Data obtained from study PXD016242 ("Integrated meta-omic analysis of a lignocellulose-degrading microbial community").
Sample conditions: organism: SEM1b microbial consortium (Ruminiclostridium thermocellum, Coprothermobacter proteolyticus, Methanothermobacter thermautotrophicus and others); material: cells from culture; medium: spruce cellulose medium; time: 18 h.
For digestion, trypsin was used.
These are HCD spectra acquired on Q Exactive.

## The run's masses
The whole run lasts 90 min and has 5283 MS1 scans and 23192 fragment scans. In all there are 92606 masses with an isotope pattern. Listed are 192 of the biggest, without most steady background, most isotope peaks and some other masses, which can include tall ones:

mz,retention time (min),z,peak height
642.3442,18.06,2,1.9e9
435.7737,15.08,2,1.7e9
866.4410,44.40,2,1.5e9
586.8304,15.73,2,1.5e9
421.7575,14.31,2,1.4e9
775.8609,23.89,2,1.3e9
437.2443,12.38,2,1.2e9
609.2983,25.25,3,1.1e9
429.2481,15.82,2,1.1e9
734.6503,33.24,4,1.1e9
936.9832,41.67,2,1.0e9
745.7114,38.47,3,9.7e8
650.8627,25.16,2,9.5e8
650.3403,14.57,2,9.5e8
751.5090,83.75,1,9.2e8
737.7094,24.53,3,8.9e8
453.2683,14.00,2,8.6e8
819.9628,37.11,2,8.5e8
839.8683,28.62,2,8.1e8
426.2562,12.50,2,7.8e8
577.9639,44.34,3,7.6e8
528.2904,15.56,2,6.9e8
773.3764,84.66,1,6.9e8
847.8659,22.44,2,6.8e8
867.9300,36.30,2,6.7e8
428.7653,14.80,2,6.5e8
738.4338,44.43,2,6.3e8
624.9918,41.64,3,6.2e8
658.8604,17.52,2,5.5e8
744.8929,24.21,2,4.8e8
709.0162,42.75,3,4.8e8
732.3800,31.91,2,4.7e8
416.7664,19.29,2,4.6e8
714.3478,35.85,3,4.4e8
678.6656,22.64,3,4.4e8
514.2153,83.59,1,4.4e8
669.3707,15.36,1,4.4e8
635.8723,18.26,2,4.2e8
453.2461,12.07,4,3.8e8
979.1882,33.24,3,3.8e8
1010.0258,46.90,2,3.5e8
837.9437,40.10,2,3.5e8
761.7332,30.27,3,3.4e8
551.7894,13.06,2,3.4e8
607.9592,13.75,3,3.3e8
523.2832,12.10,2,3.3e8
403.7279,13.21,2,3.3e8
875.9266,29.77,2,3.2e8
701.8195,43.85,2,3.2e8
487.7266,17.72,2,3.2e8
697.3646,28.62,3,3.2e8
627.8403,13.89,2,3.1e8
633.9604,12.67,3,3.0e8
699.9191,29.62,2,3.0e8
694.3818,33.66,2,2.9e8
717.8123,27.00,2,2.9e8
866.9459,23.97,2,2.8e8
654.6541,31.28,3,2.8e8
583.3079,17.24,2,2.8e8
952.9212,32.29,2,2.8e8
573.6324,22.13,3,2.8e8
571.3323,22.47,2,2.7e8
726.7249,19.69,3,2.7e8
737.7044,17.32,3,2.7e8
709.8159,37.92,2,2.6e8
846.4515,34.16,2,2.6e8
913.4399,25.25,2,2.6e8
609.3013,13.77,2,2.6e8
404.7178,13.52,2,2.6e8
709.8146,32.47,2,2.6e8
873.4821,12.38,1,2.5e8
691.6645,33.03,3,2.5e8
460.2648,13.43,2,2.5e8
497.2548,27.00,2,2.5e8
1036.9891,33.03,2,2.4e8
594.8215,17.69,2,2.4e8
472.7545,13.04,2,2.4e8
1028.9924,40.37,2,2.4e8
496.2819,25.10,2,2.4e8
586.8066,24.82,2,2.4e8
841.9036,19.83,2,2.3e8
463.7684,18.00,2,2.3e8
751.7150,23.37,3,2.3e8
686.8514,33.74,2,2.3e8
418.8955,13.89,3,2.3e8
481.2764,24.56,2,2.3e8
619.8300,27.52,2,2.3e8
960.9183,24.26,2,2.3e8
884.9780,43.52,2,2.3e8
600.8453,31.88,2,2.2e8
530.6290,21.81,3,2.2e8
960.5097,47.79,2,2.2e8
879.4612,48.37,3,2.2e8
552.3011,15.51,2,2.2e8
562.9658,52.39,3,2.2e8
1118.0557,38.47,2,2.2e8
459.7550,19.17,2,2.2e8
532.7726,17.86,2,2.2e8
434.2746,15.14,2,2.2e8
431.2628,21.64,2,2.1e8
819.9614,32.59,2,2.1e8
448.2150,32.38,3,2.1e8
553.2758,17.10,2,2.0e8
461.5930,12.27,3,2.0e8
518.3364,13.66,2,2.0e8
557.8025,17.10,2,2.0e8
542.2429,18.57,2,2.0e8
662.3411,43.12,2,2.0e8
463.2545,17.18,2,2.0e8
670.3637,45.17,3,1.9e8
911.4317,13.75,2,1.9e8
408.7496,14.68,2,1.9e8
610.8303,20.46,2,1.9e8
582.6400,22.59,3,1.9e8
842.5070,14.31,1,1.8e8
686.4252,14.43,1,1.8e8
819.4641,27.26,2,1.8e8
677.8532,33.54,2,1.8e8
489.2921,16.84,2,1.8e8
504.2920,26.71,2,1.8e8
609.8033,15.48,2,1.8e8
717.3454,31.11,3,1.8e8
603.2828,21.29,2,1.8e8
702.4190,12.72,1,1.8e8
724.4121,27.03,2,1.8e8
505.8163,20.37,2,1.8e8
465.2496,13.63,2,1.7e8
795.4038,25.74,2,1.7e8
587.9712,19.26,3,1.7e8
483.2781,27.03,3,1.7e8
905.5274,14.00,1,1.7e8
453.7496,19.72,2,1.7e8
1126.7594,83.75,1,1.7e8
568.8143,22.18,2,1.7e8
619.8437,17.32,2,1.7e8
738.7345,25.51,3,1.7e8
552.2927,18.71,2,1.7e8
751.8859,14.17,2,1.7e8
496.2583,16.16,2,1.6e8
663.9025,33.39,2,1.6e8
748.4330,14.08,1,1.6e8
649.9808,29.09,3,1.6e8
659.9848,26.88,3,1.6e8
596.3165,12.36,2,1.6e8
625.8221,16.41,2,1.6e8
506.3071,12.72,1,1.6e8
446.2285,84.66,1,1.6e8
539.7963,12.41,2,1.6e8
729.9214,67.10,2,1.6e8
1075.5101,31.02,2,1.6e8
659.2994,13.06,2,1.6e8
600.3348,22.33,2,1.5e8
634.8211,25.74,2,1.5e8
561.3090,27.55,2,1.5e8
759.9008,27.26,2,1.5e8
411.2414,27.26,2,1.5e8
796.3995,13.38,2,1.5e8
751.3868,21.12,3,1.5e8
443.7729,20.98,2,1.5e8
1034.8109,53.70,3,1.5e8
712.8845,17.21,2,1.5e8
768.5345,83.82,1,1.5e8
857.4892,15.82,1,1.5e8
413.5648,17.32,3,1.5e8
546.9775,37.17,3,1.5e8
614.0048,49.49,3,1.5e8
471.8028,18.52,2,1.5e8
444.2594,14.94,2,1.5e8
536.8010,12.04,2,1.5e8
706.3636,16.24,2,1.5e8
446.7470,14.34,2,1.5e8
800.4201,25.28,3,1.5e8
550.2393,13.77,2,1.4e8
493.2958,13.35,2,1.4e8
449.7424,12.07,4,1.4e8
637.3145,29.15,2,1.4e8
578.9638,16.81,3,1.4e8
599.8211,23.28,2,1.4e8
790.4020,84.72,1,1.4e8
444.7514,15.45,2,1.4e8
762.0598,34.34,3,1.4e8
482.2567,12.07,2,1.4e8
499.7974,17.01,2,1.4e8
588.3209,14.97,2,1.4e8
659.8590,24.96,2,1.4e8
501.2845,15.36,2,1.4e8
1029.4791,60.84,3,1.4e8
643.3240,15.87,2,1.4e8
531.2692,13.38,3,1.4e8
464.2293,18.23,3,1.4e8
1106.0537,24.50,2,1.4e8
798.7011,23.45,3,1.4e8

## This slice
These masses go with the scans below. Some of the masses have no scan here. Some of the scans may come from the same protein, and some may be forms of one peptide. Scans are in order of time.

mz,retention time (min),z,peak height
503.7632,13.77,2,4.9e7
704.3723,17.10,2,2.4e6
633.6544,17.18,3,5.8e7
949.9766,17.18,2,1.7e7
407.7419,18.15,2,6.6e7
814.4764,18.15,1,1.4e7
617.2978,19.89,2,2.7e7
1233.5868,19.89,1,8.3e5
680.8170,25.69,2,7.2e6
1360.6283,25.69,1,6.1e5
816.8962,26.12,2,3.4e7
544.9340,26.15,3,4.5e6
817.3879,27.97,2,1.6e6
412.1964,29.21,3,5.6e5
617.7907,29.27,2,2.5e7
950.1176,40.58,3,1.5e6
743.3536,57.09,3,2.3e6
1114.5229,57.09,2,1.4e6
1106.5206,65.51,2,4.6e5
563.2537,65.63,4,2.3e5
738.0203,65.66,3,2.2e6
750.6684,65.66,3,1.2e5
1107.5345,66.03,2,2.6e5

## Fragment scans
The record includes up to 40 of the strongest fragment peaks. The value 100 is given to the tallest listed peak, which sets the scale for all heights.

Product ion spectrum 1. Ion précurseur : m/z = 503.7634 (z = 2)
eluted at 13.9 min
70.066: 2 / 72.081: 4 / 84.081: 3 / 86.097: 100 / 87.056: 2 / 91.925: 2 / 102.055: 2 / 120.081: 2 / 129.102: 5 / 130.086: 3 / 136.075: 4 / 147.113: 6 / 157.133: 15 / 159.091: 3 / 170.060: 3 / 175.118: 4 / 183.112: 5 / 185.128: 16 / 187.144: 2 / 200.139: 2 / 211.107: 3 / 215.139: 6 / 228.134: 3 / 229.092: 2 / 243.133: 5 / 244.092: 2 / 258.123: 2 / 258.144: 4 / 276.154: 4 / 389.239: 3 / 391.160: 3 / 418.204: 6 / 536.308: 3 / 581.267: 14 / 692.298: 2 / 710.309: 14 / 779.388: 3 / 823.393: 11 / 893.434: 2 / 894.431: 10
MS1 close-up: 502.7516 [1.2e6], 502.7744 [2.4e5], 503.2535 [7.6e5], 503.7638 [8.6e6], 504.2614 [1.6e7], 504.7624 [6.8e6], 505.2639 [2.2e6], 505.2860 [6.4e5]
Annotated peaks:
- 147.113: y1 +K
- 276.154: y2 +E
- 389.239: y3 +I
- 536.308: y4 +F
- 779.388: y6 +NE
- 893.434: y7 +N
- 228.134: b2 +LN
- 129.102: y1-H2O
- 130.086: y1-NH3
- 258.144: y2-H2O
- 211.107: b2-NH3
- 200.139: a2
- 215.139: IE-CO internal
- 229.092: NN internal
- 243.133: IE internal
- 244.092: NE internal
- 391.160: NEF internal
- 84.081: Imm-K-NH3
- 86.097: Imm-L/I
- 87.056: Imm-N
- 102.055: Imm-E
- 120.081: Imm-F
Best match: LNNEFIEK
Certainty: 99%
Protein: Lipoprotein (Cthe_1098, A3DEF1, Acetivibrio thermocellus)

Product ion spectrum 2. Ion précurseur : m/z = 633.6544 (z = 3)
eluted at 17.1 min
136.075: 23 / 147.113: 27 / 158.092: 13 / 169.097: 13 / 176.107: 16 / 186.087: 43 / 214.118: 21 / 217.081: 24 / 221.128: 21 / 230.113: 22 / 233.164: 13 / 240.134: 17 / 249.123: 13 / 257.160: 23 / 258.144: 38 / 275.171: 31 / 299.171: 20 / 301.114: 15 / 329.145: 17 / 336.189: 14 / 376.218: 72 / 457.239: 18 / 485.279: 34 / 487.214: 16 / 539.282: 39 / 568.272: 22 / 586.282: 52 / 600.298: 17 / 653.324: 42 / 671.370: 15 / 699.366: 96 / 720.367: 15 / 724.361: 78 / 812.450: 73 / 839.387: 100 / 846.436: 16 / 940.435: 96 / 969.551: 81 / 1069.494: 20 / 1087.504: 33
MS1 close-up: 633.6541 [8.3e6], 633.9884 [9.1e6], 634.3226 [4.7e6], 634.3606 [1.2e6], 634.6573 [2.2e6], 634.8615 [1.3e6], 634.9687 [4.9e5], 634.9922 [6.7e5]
Annotated peaks:
- 147.113: y1 +K
- 275.171: y2 +Q
- 376.218: y3 +T
- 539.282: y4 +Y
- 653.324: y5 +N
- 724.361: y6 +A
- 839.387: y7 +D
- 940.435: y8 +T
- 1087.504: y9 +F
- 214.118: b2 +VN
- 329.145: b3 +D
- 457.239: b4 +K
- 586.282: b5 +E
- 699.366: b6 +I
- 812.450: b7 +L
- 257.160: y2-H2O
- 258.144: y2-NH3
- 1069.494: y9-H2O
- 568.272: b5-H2O
- 671.370: a6
- 158.092: AN-CO internal
- 186.087: AN internal
- 217.081: TD internal
- 221.128: FT-CO internal
- 230.113: TQ internal
- 249.123: FT internal
- 301.114: DAN internal
- 487.214: NDKE internal
- 136.075: Imm-Y
Best match: VNDKEILFTDANYTQK
Certainty: 99%
Protein: Lipoprotein (Cthe_1098, A3DEF1, Acetivibrio thermocellus)

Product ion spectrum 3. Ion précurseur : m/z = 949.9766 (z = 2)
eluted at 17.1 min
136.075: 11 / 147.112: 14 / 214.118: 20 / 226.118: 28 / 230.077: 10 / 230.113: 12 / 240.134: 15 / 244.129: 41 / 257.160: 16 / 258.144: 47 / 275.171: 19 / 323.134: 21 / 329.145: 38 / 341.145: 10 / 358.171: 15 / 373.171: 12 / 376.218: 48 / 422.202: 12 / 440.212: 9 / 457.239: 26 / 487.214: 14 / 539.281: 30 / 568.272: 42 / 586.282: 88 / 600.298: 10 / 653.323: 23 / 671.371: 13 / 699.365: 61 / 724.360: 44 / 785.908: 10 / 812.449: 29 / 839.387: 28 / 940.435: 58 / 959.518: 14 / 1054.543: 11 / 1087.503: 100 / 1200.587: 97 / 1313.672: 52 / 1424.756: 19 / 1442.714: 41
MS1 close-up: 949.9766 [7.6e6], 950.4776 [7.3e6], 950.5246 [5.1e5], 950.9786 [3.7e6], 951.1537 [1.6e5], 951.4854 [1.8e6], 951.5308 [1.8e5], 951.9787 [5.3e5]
Same neutral mass as scan 2, at another charge and at about the same time. Shared peaks include scan 2's y2, y3, y4, y5, y6, y7, y8 and y9.
Annotated peaks:
- 147.112: y1 +K
- 275.171: y2 +Q
- 376.218: y3 +T
- 539.281: y4 +Y
- 653.323: y5 +N
- 724.360: y6 +A
- 839.387: y7 +D
- 940.435: y8 +T
- 1087.503: y9 +F
- 1200.587: y10 +L
- 1313.672: y11 +I
- 1442.714: y12 +E
- 785.908: y13++ +K
- 214.118: b2 +VN
- 329.145: b3 +D
- 457.239: b4 +K
- 586.282: b5 +E
- 699.365: b6 +I
- 812.449: b7 +L
- 959.518: b8 +F
- 257.160: y2-H2O
- 258.144: y2-NH3
- 440.212: b4-NH3
- 568.272: b5-H2O
- 671.371: a6
- 230.077: ND internal
- 230.113: TQ internal
- 244.129: DK internal
- 358.171: NDK internal
- 373.171: DKE internal
- 487.214: NDKE internal
- 136.075: Imm-Y
Best match: VNDKEILFTDANYTQK
Certainty: 99%
Protein: Lipoprotein (Cthe_1098, A3DEF1, Acetivibrio thermocellus)

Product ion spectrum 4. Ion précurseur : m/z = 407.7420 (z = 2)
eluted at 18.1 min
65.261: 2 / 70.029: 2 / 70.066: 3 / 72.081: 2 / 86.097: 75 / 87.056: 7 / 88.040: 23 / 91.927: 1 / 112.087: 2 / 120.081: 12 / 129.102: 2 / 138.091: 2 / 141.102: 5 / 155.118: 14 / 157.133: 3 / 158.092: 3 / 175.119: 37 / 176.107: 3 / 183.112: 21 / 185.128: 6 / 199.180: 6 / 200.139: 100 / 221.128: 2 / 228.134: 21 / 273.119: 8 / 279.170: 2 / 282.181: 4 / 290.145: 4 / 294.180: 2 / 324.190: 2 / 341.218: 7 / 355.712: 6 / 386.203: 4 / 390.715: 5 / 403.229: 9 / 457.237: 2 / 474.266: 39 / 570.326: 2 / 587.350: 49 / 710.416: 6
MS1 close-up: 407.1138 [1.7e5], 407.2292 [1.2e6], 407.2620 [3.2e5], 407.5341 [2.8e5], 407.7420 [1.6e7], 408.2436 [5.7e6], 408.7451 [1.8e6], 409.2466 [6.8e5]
Annotated peaks:
- 175.119: y1 +R
- 290.145: y2 +D
- 403.229: y3 +L
- 474.266: y4 +A
- 587.350: y5 +L
- 294.180: y5++
- 228.134: b2 +NL
- 341.218: b3 +L
- 158.092: y1-NH3
- 273.119: y2-NH3
- 386.203: y3-NH3
- 457.237: y4-NH3
- 570.326: y5-NH3
- 324.190: b3-NH3
- 87.056: a1
- 200.139: a2
- 157.133: LA-CO internal
- 185.128: LA internal
- 86.097: Imm-L/I
- 88.040: Imm-D
- 112.087: Imm-R-NH3
Best match: NLLALDR
Certainty: 99%
Protein: Lipoprotein (Cthe_1098, A3DEF1, Acetivibrio thermocellus)

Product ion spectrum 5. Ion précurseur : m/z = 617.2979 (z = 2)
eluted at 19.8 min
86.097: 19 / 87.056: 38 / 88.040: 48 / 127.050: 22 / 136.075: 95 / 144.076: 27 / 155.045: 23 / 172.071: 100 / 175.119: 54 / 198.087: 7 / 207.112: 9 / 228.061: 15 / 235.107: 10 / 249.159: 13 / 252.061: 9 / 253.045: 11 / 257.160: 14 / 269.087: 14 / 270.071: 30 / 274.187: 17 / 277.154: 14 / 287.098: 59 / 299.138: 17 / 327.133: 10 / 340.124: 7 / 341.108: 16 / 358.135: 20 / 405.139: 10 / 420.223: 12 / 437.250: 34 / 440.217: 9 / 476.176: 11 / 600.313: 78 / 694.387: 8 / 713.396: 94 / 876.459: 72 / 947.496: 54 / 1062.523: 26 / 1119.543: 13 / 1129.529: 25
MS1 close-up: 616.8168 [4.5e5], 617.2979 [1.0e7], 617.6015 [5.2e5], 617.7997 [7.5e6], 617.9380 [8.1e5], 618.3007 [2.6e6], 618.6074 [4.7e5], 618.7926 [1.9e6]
Annotated peaks:
- 175.119: y1 +R
- 274.187: y2 +V
- 437.250: y3 +Y
- 600.313: y4 +Y
- 713.396: y5 +L
- 876.459: y6 +Y
- 947.496: y7 +A
- 1062.523: y8 +D
- 1119.543: y9 +G
- 172.071: b2 +NG
- 287.098: b3 +D
- 358.135: b4 +A
- 257.160: y2-NH3
- 420.223: y3-NH3
- 155.045: b2-NH3
- 269.087: b3-H2O
- 270.071: b3-NH3
- 340.124: b4-H2O
- 341.108: b4-NH3
- 87.056: a1
- 144.076: a2
- 207.112: AY-CO internal
- 235.107: AY internal
- 249.159: YL-CO internal
- 277.154: YL internal
- 299.138: YY-CO internal
- 327.133: YY internal
- 440.217: YLY internal
- 86.097: Imm-L/I
- 88.040: Imm-D
- 136.075: Imm-Y
Best match: NGDAYLYYVR
Certainty: 99%
Protein: Lipoprotein (Cthe_1098, A3DEF1, Acetivibrio thermocellus)

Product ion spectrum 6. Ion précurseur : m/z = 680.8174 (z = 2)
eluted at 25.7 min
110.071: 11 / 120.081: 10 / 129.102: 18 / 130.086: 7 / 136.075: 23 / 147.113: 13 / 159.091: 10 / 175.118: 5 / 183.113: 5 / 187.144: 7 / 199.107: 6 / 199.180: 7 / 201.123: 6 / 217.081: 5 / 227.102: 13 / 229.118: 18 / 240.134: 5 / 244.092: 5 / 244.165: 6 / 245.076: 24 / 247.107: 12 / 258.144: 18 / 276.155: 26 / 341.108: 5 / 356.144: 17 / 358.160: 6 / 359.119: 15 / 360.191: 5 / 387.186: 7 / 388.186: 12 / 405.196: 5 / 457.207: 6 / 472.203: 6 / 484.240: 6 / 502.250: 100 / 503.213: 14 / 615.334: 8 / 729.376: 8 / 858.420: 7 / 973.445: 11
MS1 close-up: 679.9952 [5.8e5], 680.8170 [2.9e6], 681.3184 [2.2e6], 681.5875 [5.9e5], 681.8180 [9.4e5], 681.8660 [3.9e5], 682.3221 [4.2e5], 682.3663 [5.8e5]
Annotated peaks:
- 147.113: y1 +K
- 276.155: y2 +E
- 405.196: y3 +E
- 502.250: y4 +P
- 615.334: y5 +I
- 729.376: y6 +N
- 858.420: y7 +E
- 973.445: y8 +D
- 388.186: b3 +(-17.03)-QYL
- 503.213: b4 +D
- 129.102: y1-H2O
- 130.086: y1-NH3
- 258.144: y2-H2O
- 387.186: y3-H2O
- 484.240: y4-H2O
- 247.107: a2
- 360.191: a3
- 199.107: PE-CO internal
- 201.123: LD-CO internal
- 217.081: DE-CO internal
- 227.102: PE internal
- 229.118: LD internal
- 244.092: EN internal
- 245.076: DE internal
- 341.108: DEN-H2O internal
- 356.144: PEE internal
- 358.160: LDE internal
- 359.119: DEN internal
- 472.203: LDEN internal
- 136.075: Imm-Y
Best match: (-17.03)-QYLDENIPEEK
Certainty: 99%
Protein: Lipoprotein (Cthe_1098, A3DEF1, Acetivibrio thermocellus)

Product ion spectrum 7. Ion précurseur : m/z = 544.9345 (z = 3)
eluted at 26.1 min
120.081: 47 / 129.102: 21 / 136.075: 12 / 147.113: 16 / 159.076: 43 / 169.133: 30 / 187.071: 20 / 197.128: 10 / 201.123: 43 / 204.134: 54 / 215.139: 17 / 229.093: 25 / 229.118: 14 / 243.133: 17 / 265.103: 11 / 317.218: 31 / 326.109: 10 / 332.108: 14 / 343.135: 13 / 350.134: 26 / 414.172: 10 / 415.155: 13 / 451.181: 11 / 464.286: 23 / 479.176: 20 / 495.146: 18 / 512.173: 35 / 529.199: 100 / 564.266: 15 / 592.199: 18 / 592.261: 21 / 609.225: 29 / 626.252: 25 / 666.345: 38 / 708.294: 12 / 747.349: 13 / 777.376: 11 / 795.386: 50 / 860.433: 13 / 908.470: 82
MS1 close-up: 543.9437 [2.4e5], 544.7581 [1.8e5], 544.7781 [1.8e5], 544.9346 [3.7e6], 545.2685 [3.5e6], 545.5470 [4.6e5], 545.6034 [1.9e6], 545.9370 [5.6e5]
Annotated peaks:
- 147.113: y1 +K
- 204.134: y2 +G
- 317.218: y3 +I
- 464.286: y4 +F
- 666.345: y6 +SD
- 795.386: y7 +E
- 908.470: y8 +I
- 187.071: b2 +DA
- 415.155: b4 +NN
- 529.199: b5 +N
- 626.252: b6 +P
- 129.102: y1-H2O
- 777.376: y7-H2O
- 512.173: b5-NH3
- 609.225: b6-NH3
- 708.294: b7-NH3
- 159.076: a2
- 169.133: PV-CO internal
- 197.128: PV internal
- 215.139: IE-CO internal
- 229.093: NN internal
- 243.133: IE internal
- 332.108: ESD internal
- 343.135: NNN internal
- 350.134: SDF internal
- 414.172: ANNN internal
- 479.176: ESDF internal
- 120.081: Imm-F
Best match: DANNNPVIESDFIGK
Certainty: 99%
Protein: Lipoprotein (Cthe_1098, A3DEF1, Acetivibrio thermocellus)

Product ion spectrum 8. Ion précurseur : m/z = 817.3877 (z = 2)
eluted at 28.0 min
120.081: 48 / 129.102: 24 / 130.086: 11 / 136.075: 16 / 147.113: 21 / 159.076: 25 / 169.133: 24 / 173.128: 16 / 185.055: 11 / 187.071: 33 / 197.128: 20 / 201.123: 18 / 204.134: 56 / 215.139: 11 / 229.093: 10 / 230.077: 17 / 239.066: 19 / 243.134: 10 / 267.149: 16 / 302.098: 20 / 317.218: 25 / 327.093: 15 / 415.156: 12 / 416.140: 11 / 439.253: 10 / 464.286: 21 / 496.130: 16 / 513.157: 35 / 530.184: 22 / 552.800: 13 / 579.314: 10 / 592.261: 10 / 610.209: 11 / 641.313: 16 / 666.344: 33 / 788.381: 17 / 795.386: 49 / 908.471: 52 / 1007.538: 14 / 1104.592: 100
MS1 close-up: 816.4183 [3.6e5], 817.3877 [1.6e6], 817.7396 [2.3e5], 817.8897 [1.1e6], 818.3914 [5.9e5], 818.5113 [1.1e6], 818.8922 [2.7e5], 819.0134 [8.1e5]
Against scan 7, the neutral mass is about 0.98 Da heavier. The peaks in common include that scan's b2, y1, y2, y3, y4, y6, y7 and y8. Shifted by that mass: scan 7's b4 to 416.140, b5 to 530.184.
Annotated peaks:
- 147.113: y1 +K
- 204.134: y2 +G
- 317.218: y3 +I
- 464.286: y4 +F
- 579.314: y5 +D
- 666.344: y6 +S
- 795.386: y7 +E
- 908.471: y8 +I
- 1007.538: y9 +V
- 1104.592: y10 +P
- 552.800: y10++
- 187.071: b2 +DA
- 302.098: b3 +N(+0.98)
- 416.140: b4 +N
- 530.184: b5 +N
- 129.102: y1-H2O
- 130.086: y1-NH3
- 513.157: b5-NH3
- 610.209: b6-NH3
- 159.076: a2
- 169.133: PV-CO internal
- 197.128: PV internal
- 215.139: IE-CO internal
- 229.093: NN internal
- 230.077: N(+0.98)N internal
- 243.134: IE internal
- 415.156: AN(+0.98)NN internal
- 439.253: PVIE internal
- 641.313: PVIESD internal
- 120.081: Imm-F
Best match: DAN(+0.98)NNPVIESDFIGK
Certainty: 95%
Protein: Lipoprotein (Cthe_1098, A3DEF1, Acetivibrio thermocellus)

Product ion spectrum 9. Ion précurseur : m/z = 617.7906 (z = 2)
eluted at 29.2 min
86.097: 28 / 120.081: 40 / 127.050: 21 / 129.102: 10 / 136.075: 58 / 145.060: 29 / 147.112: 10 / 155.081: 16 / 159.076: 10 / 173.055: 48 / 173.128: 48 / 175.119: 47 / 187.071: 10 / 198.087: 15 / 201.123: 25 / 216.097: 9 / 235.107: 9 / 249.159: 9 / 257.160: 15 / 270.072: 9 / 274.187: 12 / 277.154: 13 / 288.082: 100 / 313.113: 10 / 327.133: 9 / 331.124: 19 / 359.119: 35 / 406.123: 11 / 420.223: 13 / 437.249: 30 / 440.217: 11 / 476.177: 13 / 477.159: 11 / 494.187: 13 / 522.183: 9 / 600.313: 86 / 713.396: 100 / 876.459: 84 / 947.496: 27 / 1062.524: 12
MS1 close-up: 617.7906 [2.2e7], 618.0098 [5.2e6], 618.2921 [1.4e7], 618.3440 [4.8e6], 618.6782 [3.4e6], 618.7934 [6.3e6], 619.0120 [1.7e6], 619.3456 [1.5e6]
Against scan 5, the neutral mass is about 0.99 Da heavier. The peaks in common include that scan's y1, y2, y3, y4, y5, y6, y7 and y8. Shifted by that mass: scan 5's b2 to 173.055, b3 to 288.082, b4 to 359.119.
Annotated peaks:
- 175.119: y1 +R
- 274.187: y2 +V
- 437.249: y3 +Y
- 600.313: y4 +Y
- 713.396: y5 +L
- 876.459: y6 +Y
- 947.496: y7 +A
- 1062.524: y8 +D
- 173.055: b2 +N(+0.98)G
- 288.082: b3 +D
- 359.119: b4 +A
- 522.183: b5 +Y
- 257.160: y2-NH3
- 420.223: y3-NH3
- 270.072: b3-H2O
- 145.060: a2
- 331.124: a4
- 494.187: a5
- 159.076: DA-CO internal
- 187.071: DA internal
- 235.107: AY internal
- 249.159: YL-CO internal
- 277.154: YL internal
- 327.133: YY internal
- 440.217: YLY internal
- 86.097: Imm-L/I
- 136.075: Imm-Y
Best match: N(+0.98)GDAYLYYVR
Certainty: 98%
Protein: Lipoprotein (Cthe_1098, A3DEF1, Acetivibrio thermocellus)

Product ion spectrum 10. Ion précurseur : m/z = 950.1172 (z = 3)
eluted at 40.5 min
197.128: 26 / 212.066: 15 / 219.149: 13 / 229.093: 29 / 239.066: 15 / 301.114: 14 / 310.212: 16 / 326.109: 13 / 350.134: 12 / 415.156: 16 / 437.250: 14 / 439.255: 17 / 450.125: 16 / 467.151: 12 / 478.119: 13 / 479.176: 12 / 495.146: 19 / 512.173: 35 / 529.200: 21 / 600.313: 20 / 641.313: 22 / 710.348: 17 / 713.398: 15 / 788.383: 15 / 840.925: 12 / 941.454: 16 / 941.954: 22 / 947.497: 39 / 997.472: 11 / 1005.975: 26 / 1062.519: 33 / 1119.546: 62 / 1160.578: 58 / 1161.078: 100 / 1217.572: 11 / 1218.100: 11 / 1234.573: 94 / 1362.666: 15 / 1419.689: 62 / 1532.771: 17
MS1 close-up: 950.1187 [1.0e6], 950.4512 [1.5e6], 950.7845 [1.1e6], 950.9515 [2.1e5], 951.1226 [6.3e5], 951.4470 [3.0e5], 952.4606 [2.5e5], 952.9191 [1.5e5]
Relative to scan 9, the neutral mass is about 1613.76 Da heavier. Shared peaks include that scan's y3, y4, y5, y7 and y8.
Annotated peaks:
- 437.250: y3 +YVR
- 600.313: y4 +Y
- 713.398: y5 +L
- 947.497: y7 +AY
- 1062.519: y8 +D
- 1119.546: y9 +G
- 1234.573: y10 +N(+0.98)
- 1362.666: y11 +K
- 1419.689: y12 +G
- 710.348: y12++
- 1532.771: y13 +I
- 941.454: y16++ +SDF
- 1005.975: y17++ +E
- 1160.578: y20++ +PVI
- 301.114: b3 +DAN
- 415.156: b4 +N
- 529.200: b5 +N
- 512.173: b5-NH3
- 197.128: PV internal
- 229.093: NN internal
- 310.212: PVI internal
- 350.134: SDF internal
- 439.255: PVIE internal
- 479.176: ESDF internal
- 641.313: PVIESD internal
- 941.954: y16++ isotope
- 1161.078: y20++ isotope
Best match: DANNNPVIESDFIGKN(+0.98)GDAYLYYVR
Certainty: 99%
Protein: Lipoprotein (Cthe_1098, A3DEF1, Acetivibrio thermocellus)

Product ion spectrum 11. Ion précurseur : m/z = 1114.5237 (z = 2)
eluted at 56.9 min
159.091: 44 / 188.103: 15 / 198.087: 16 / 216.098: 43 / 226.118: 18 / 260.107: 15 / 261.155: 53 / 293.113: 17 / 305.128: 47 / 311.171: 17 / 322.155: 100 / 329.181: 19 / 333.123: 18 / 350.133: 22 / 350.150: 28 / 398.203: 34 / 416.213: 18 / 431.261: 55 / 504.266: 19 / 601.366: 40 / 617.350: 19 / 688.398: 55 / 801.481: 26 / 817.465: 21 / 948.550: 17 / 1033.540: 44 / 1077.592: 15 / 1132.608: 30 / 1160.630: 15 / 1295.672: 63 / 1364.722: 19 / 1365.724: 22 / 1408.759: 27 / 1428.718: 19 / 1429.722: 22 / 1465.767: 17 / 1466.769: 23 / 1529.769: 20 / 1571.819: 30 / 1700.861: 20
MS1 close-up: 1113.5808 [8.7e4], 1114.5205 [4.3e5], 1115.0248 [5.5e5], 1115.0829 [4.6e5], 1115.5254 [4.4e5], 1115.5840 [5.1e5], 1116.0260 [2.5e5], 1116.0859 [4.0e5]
Annotated peaks:
- 261.155: y2 +NK
- 431.261: y4 +GI
- 601.366: y6 +GL
- 688.398: y7 +S
- 801.481: y8 +L
- 948.550: y9 +F
- 1077.592: y10 +E
- 1428.718: y13 +GFM(+15.99)
- 1529.769: y14 +T
- 350.150: b2 +WY
- 1160.630: y11-CH4SO
- 1364.722: y13-CH4SO
- 1465.767: y14-CH4SO
- 322.155: a2
- 293.113: YE internal
- 350.133: YEG internal
- 159.091: Imm-W
- 1365.724: y13-CH4SO isotope
- 1429.722: y13 isotope
- 1466.769: y14-CH4SO isotope
Best match: WYEGYTGFM(+15.99)EFLSGLGINK
Certainty: 99%
Protein: Lipoprotein (Cthe_1098, A3DEF1, Acetivibrio thermocellus)

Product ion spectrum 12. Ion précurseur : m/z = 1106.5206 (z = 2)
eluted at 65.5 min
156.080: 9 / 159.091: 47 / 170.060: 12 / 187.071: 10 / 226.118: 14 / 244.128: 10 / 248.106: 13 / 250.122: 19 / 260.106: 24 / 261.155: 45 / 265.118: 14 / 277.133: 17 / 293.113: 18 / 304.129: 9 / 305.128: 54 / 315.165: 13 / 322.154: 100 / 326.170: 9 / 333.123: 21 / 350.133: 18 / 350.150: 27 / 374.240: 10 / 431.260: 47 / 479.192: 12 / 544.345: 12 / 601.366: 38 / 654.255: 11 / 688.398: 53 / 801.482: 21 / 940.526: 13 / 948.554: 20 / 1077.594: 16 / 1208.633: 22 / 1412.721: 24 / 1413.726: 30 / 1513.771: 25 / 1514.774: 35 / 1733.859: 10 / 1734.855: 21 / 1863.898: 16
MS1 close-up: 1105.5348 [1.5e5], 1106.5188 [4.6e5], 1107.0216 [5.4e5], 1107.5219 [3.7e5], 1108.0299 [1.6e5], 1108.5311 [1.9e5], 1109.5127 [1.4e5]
Compared with scan 11, the neutral mass is about 16.01 Da lighter. Shared peaks include that scan's b2, y2, y4, y6, y7, y8, y9 and y10. Shifted by that mass: that scan's y13 to 1412.721, y14 to 1513.771.
Annotated peaks:
- 261.155: y2 +NK
- 374.240: y3 +I
- 431.260: y4 +G
- 544.345: y5 +L
- 601.366: y6 +G
- 688.398: y7 +S
- 801.482: y8 +L
- 948.554: y9 +F
- 1077.594: y10 +E
- 1208.633: y11 +M
- 1412.721: y13 +GF
- 1513.771: y14 +T
- 1733.859: y16 +GY
- 350.150: b2 +WY
- 479.192: b3 +E
- 244.128: y2-NH3
- 322.154: a2
- 187.071: EG internal
- 265.118: YT internal
- 293.113: YE internal
- 315.165: SGLG internal
- 350.133: YEG internal
- 159.091: Imm-W
- 1413.726: y13 isotope
- 1514.774: y14 isotope
Best match: WYEGYTGFMEFLSGLGINK
Certainty: 99%
Protein: Lipoprotein (Cthe_1098, A3DEF1, Acetivibrio thermocellus)

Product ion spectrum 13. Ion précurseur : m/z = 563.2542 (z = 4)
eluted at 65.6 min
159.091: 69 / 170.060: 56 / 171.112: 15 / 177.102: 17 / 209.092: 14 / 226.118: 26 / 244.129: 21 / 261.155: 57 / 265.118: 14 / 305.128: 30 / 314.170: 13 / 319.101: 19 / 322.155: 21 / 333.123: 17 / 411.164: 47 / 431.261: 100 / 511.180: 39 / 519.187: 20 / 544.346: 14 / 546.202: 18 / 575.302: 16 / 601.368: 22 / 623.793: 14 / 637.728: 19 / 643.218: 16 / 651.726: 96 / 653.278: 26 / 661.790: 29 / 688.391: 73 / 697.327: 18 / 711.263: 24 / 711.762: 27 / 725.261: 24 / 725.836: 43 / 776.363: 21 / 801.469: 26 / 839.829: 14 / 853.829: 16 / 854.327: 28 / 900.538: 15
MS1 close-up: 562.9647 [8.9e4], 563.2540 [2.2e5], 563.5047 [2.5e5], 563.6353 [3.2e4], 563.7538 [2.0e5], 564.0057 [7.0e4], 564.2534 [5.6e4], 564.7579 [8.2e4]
Compared with scan 12, this peptide measures about 37.96 Da heavier. The peaks in common include that scan's y2, y4, y5, y6, y7 and y8.
Annotated peaks:
- 261.155: y2 +NK
- 431.261: y4 +GI
- 544.346: y5 +L
- 601.368: y6 +G
- 688.391: y7 +S
- 801.469: y8 +L
- 623.793: y11++ +ME(+37.96)F
- 697.327: y12++ +F
- 725.836: y13++ +G
- 776.363: y14++ +T
- 244.129: y2-NH3
- 322.155: a2
- 171.112: GL internal
- 265.118: YT internal
- 159.091: Imm-W
Best match: WYEGYTGFMEFLSGLGINK and a potassium ion in place of a proton (+37.956 Da), position not fixed by the fragments
Certainty: 90%
Protein: Lipoprotein (Cthe_1098, A3DEF1, Acetivibrio thermocellus)

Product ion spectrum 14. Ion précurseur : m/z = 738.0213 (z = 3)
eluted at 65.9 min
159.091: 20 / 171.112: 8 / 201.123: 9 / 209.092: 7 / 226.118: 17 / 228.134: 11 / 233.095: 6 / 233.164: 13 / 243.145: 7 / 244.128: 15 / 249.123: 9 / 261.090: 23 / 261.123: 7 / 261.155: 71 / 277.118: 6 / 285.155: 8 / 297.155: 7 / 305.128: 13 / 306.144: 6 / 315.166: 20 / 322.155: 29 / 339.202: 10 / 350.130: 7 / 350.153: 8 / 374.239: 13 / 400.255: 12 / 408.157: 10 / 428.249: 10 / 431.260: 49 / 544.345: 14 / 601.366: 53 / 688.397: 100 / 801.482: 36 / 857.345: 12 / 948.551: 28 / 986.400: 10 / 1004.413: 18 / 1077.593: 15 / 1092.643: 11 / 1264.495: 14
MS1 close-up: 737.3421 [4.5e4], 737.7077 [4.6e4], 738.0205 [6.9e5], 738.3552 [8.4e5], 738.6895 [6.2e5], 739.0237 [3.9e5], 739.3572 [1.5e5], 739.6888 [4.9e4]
The same neutral mass as scan 12, at another charge and at about the same time. The peaks in common include scan 12's y3, y4, y5, y6, y7, y8, y9 and y10.
Annotated peaks:
- 261.155: y2 +NK
- 374.239: y3 +I
- 431.260: y4 +G
- 544.345: y5 +L
- 601.366: y6 +G
- 688.397: y7 +S
- 801.482: y8 +L
- 948.551: y9 +F
- 1077.593: y10 +E
- 350.153: b2 +WY
- 857.345: b7
- 1004.413: b8 +F
- 1264.495: b10 +ME
- 243.145: y2-H2O
- 244.128: y2-NH3
- 986.400: b8-H2O
- 322.155: a2
- 171.112: GL internal
- 201.123: LS internal
- 228.134: IN internal
- 233.095: ME-CO internal
- 249.123: EF-CO internal
- 261.090: ME internal
- 277.118: EF internal
- 285.155: GIN internal
- 306.144: TGF internal
- 315.166: SGLG internal
- 408.157: FME internal
- 159.091: Imm-W
Best match: WYEGYTGFMEFLSGLGINK
Certainty: 99%
Protein: Lipoprotein (Cthe_1098, A3DEF1, Acetivibrio thermocellus)

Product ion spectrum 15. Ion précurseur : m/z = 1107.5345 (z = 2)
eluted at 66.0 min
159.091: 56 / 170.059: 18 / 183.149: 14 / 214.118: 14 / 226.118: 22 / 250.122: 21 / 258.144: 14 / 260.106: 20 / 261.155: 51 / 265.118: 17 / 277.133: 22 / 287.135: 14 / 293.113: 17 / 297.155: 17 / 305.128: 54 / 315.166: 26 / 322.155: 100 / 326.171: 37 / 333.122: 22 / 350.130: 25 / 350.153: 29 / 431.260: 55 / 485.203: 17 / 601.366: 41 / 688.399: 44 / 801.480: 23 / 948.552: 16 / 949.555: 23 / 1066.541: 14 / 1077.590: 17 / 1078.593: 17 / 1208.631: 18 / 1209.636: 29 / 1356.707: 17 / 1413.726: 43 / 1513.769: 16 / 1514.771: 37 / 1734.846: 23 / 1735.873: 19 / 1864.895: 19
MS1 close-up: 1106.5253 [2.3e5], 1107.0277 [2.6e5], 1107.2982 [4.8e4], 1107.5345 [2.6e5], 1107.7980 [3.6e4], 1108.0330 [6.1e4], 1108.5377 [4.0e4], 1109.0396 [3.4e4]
Annotated peaks:
- 261.155: y2 +NK
- 431.260: y4 +GI
- 601.366: y6 +GL
- 688.399: y7 +S
- 801.480: y8 +L
- 948.552: y9 +F
- 1077.590: y10 +E
- 1208.631: y11 +M
- 1513.769: y14 +TGF
- 350.153: b2 +WY
- 322.155: a2
- 258.144: LSG internal
- 265.118: YT internal
- 293.113: YE internal
- 315.166: SGLG internal
- 159.091: Imm-W
- 949.555: y9 isotope
- 1078.593: y10 isotope
- 1209.636: y11 isotope
- 1514.771: y14 isotope
Best match: WYEGYTGFMEFLSGLGINK via the M+2 peak
Certainty: 99%
Protein: Lipoprotein (Cthe_1098, A3DEF1, Acetivibrio thermocellus)

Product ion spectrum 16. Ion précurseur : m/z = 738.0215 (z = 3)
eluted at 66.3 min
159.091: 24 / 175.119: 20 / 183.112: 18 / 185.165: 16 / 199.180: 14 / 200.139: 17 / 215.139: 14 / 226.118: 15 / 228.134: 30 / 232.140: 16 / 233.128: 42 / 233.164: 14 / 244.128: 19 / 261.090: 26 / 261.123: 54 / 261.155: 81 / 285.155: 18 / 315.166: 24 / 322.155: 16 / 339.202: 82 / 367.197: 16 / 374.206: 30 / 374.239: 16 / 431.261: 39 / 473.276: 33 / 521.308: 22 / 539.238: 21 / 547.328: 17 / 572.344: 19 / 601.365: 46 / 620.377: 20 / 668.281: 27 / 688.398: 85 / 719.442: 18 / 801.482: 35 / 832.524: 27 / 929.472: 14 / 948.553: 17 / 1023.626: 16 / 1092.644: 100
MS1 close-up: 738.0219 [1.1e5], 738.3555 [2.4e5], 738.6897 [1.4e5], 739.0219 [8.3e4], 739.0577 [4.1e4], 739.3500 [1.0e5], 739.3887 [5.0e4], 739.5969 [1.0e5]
The same precursor as scan 14 and at about the same time. Recurring here: that scan's y2, y3, y4, y6, y7, y8 and y9.
Annotated peaks:
- 261.155: y2 +NK
- 374.239: y3 +I
- 431.261: y4 +G
- 601.365: y6 +GL
- 688.398: y7 +S
- 801.482: y8 +L
- 948.553: y9 +F
- 244.128: y2-NH3
- 322.155: a2
- 228.134: GLG internal
- 285.155: GIN internal
- 315.166: SGLG internal
- 159.091: Imm-W
Best match: WYEGYTGFMEFLSGLGINK
Certainty: 90%
Protein: Lipoprotein (Cthe_1098, A3DEF1, Acetivibrio thermocellus)

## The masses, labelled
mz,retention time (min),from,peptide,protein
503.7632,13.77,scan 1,LNNEFIEK,Lipoprotein (A3DEF1)
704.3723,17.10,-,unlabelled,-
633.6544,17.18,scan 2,VNDKEILFTDANYTQK,Lipoprotein (A3DEF1)
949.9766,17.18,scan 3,VNDKEILFTDANYTQK,Lipoprotein (A3DEF1)
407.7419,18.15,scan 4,NLLALDR,Lipoprotein (A3DEF1)
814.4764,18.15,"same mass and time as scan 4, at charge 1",NLLALDR,Lipoprotein (A3DEF1)
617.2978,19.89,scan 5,NGDAYLYYVR,Lipoprotein (A3DEF1)
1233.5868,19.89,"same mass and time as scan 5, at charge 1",NGDAYLYYVR,Lipoprotein (A3DEF1)
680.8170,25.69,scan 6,(-17.03)-QYLDENIPEEK,Lipoprotein (A3DEF1)
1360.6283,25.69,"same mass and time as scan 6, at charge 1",(-17.03)-QYLDENIPEEK,Lipoprotein (A3DEF1)
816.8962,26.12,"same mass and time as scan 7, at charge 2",DANNNPVIESDFIGK,Lipoprotein (A3DEF1)
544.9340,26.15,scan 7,DANNNPVIESDFIGK,Lipoprotein (A3DEF1)
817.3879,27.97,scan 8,DAN(+0.98)NNPVIESDFIGK,Lipoprotein (A3DEF1)
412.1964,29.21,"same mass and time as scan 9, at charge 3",N(+0.98)GDAYLYYVR,Lipoprotein (A3DEF1)
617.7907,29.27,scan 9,N(+0.98)GDAYLYYVR,Lipoprotein (A3DEF1)
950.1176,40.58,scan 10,DANNNPVIESDFIGKN(+0.98)GDAYLYYVR,Lipoprotein (A3DEF1)
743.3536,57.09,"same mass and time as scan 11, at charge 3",WYEGYTGFM(+15.99)EFLSGLGINK,Lipoprotein (A3DEF1)
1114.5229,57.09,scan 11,WYEGYTGFM(+15.99)EFLSGLGINK,Lipoprotein (A3DEF1)
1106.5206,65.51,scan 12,WYEGYTGFMEFLSGLGINK,Lipoprotein (A3DEF1)
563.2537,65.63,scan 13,WYEGYTGFMEFLSGLGINK + a potassium ion in place of a proton (+37.956 Da) (site open),Lipoprotein (A3DEF1)
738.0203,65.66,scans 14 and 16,WYEGYTGFMEFLSGLGINK,Lipoprotein (A3DEF1)
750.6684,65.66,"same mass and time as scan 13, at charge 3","WYEGYTGFMEFLSGLGINK plus a potassium ion in place of a proton (+37.956 Da), site not determined",Lipoprotein (A3DEF1)
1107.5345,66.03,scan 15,WYEGYTGFMEFLSGLGINK via the M+2 peak,Lipoprotein (A3DEF1)

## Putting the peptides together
- Scans 1, 2, 3, 4, 5, 6, 7, 8, 9, 10, 11, 12, 13, 14, 15 and 16: 8 peptides of Lipoprotein (Cthe_1098, A3DEF1, Acetivibrio thermocellus). These scans cover residues 126-150, 234-241, 243-253, 269-275 and 285-319 of its 429 residues.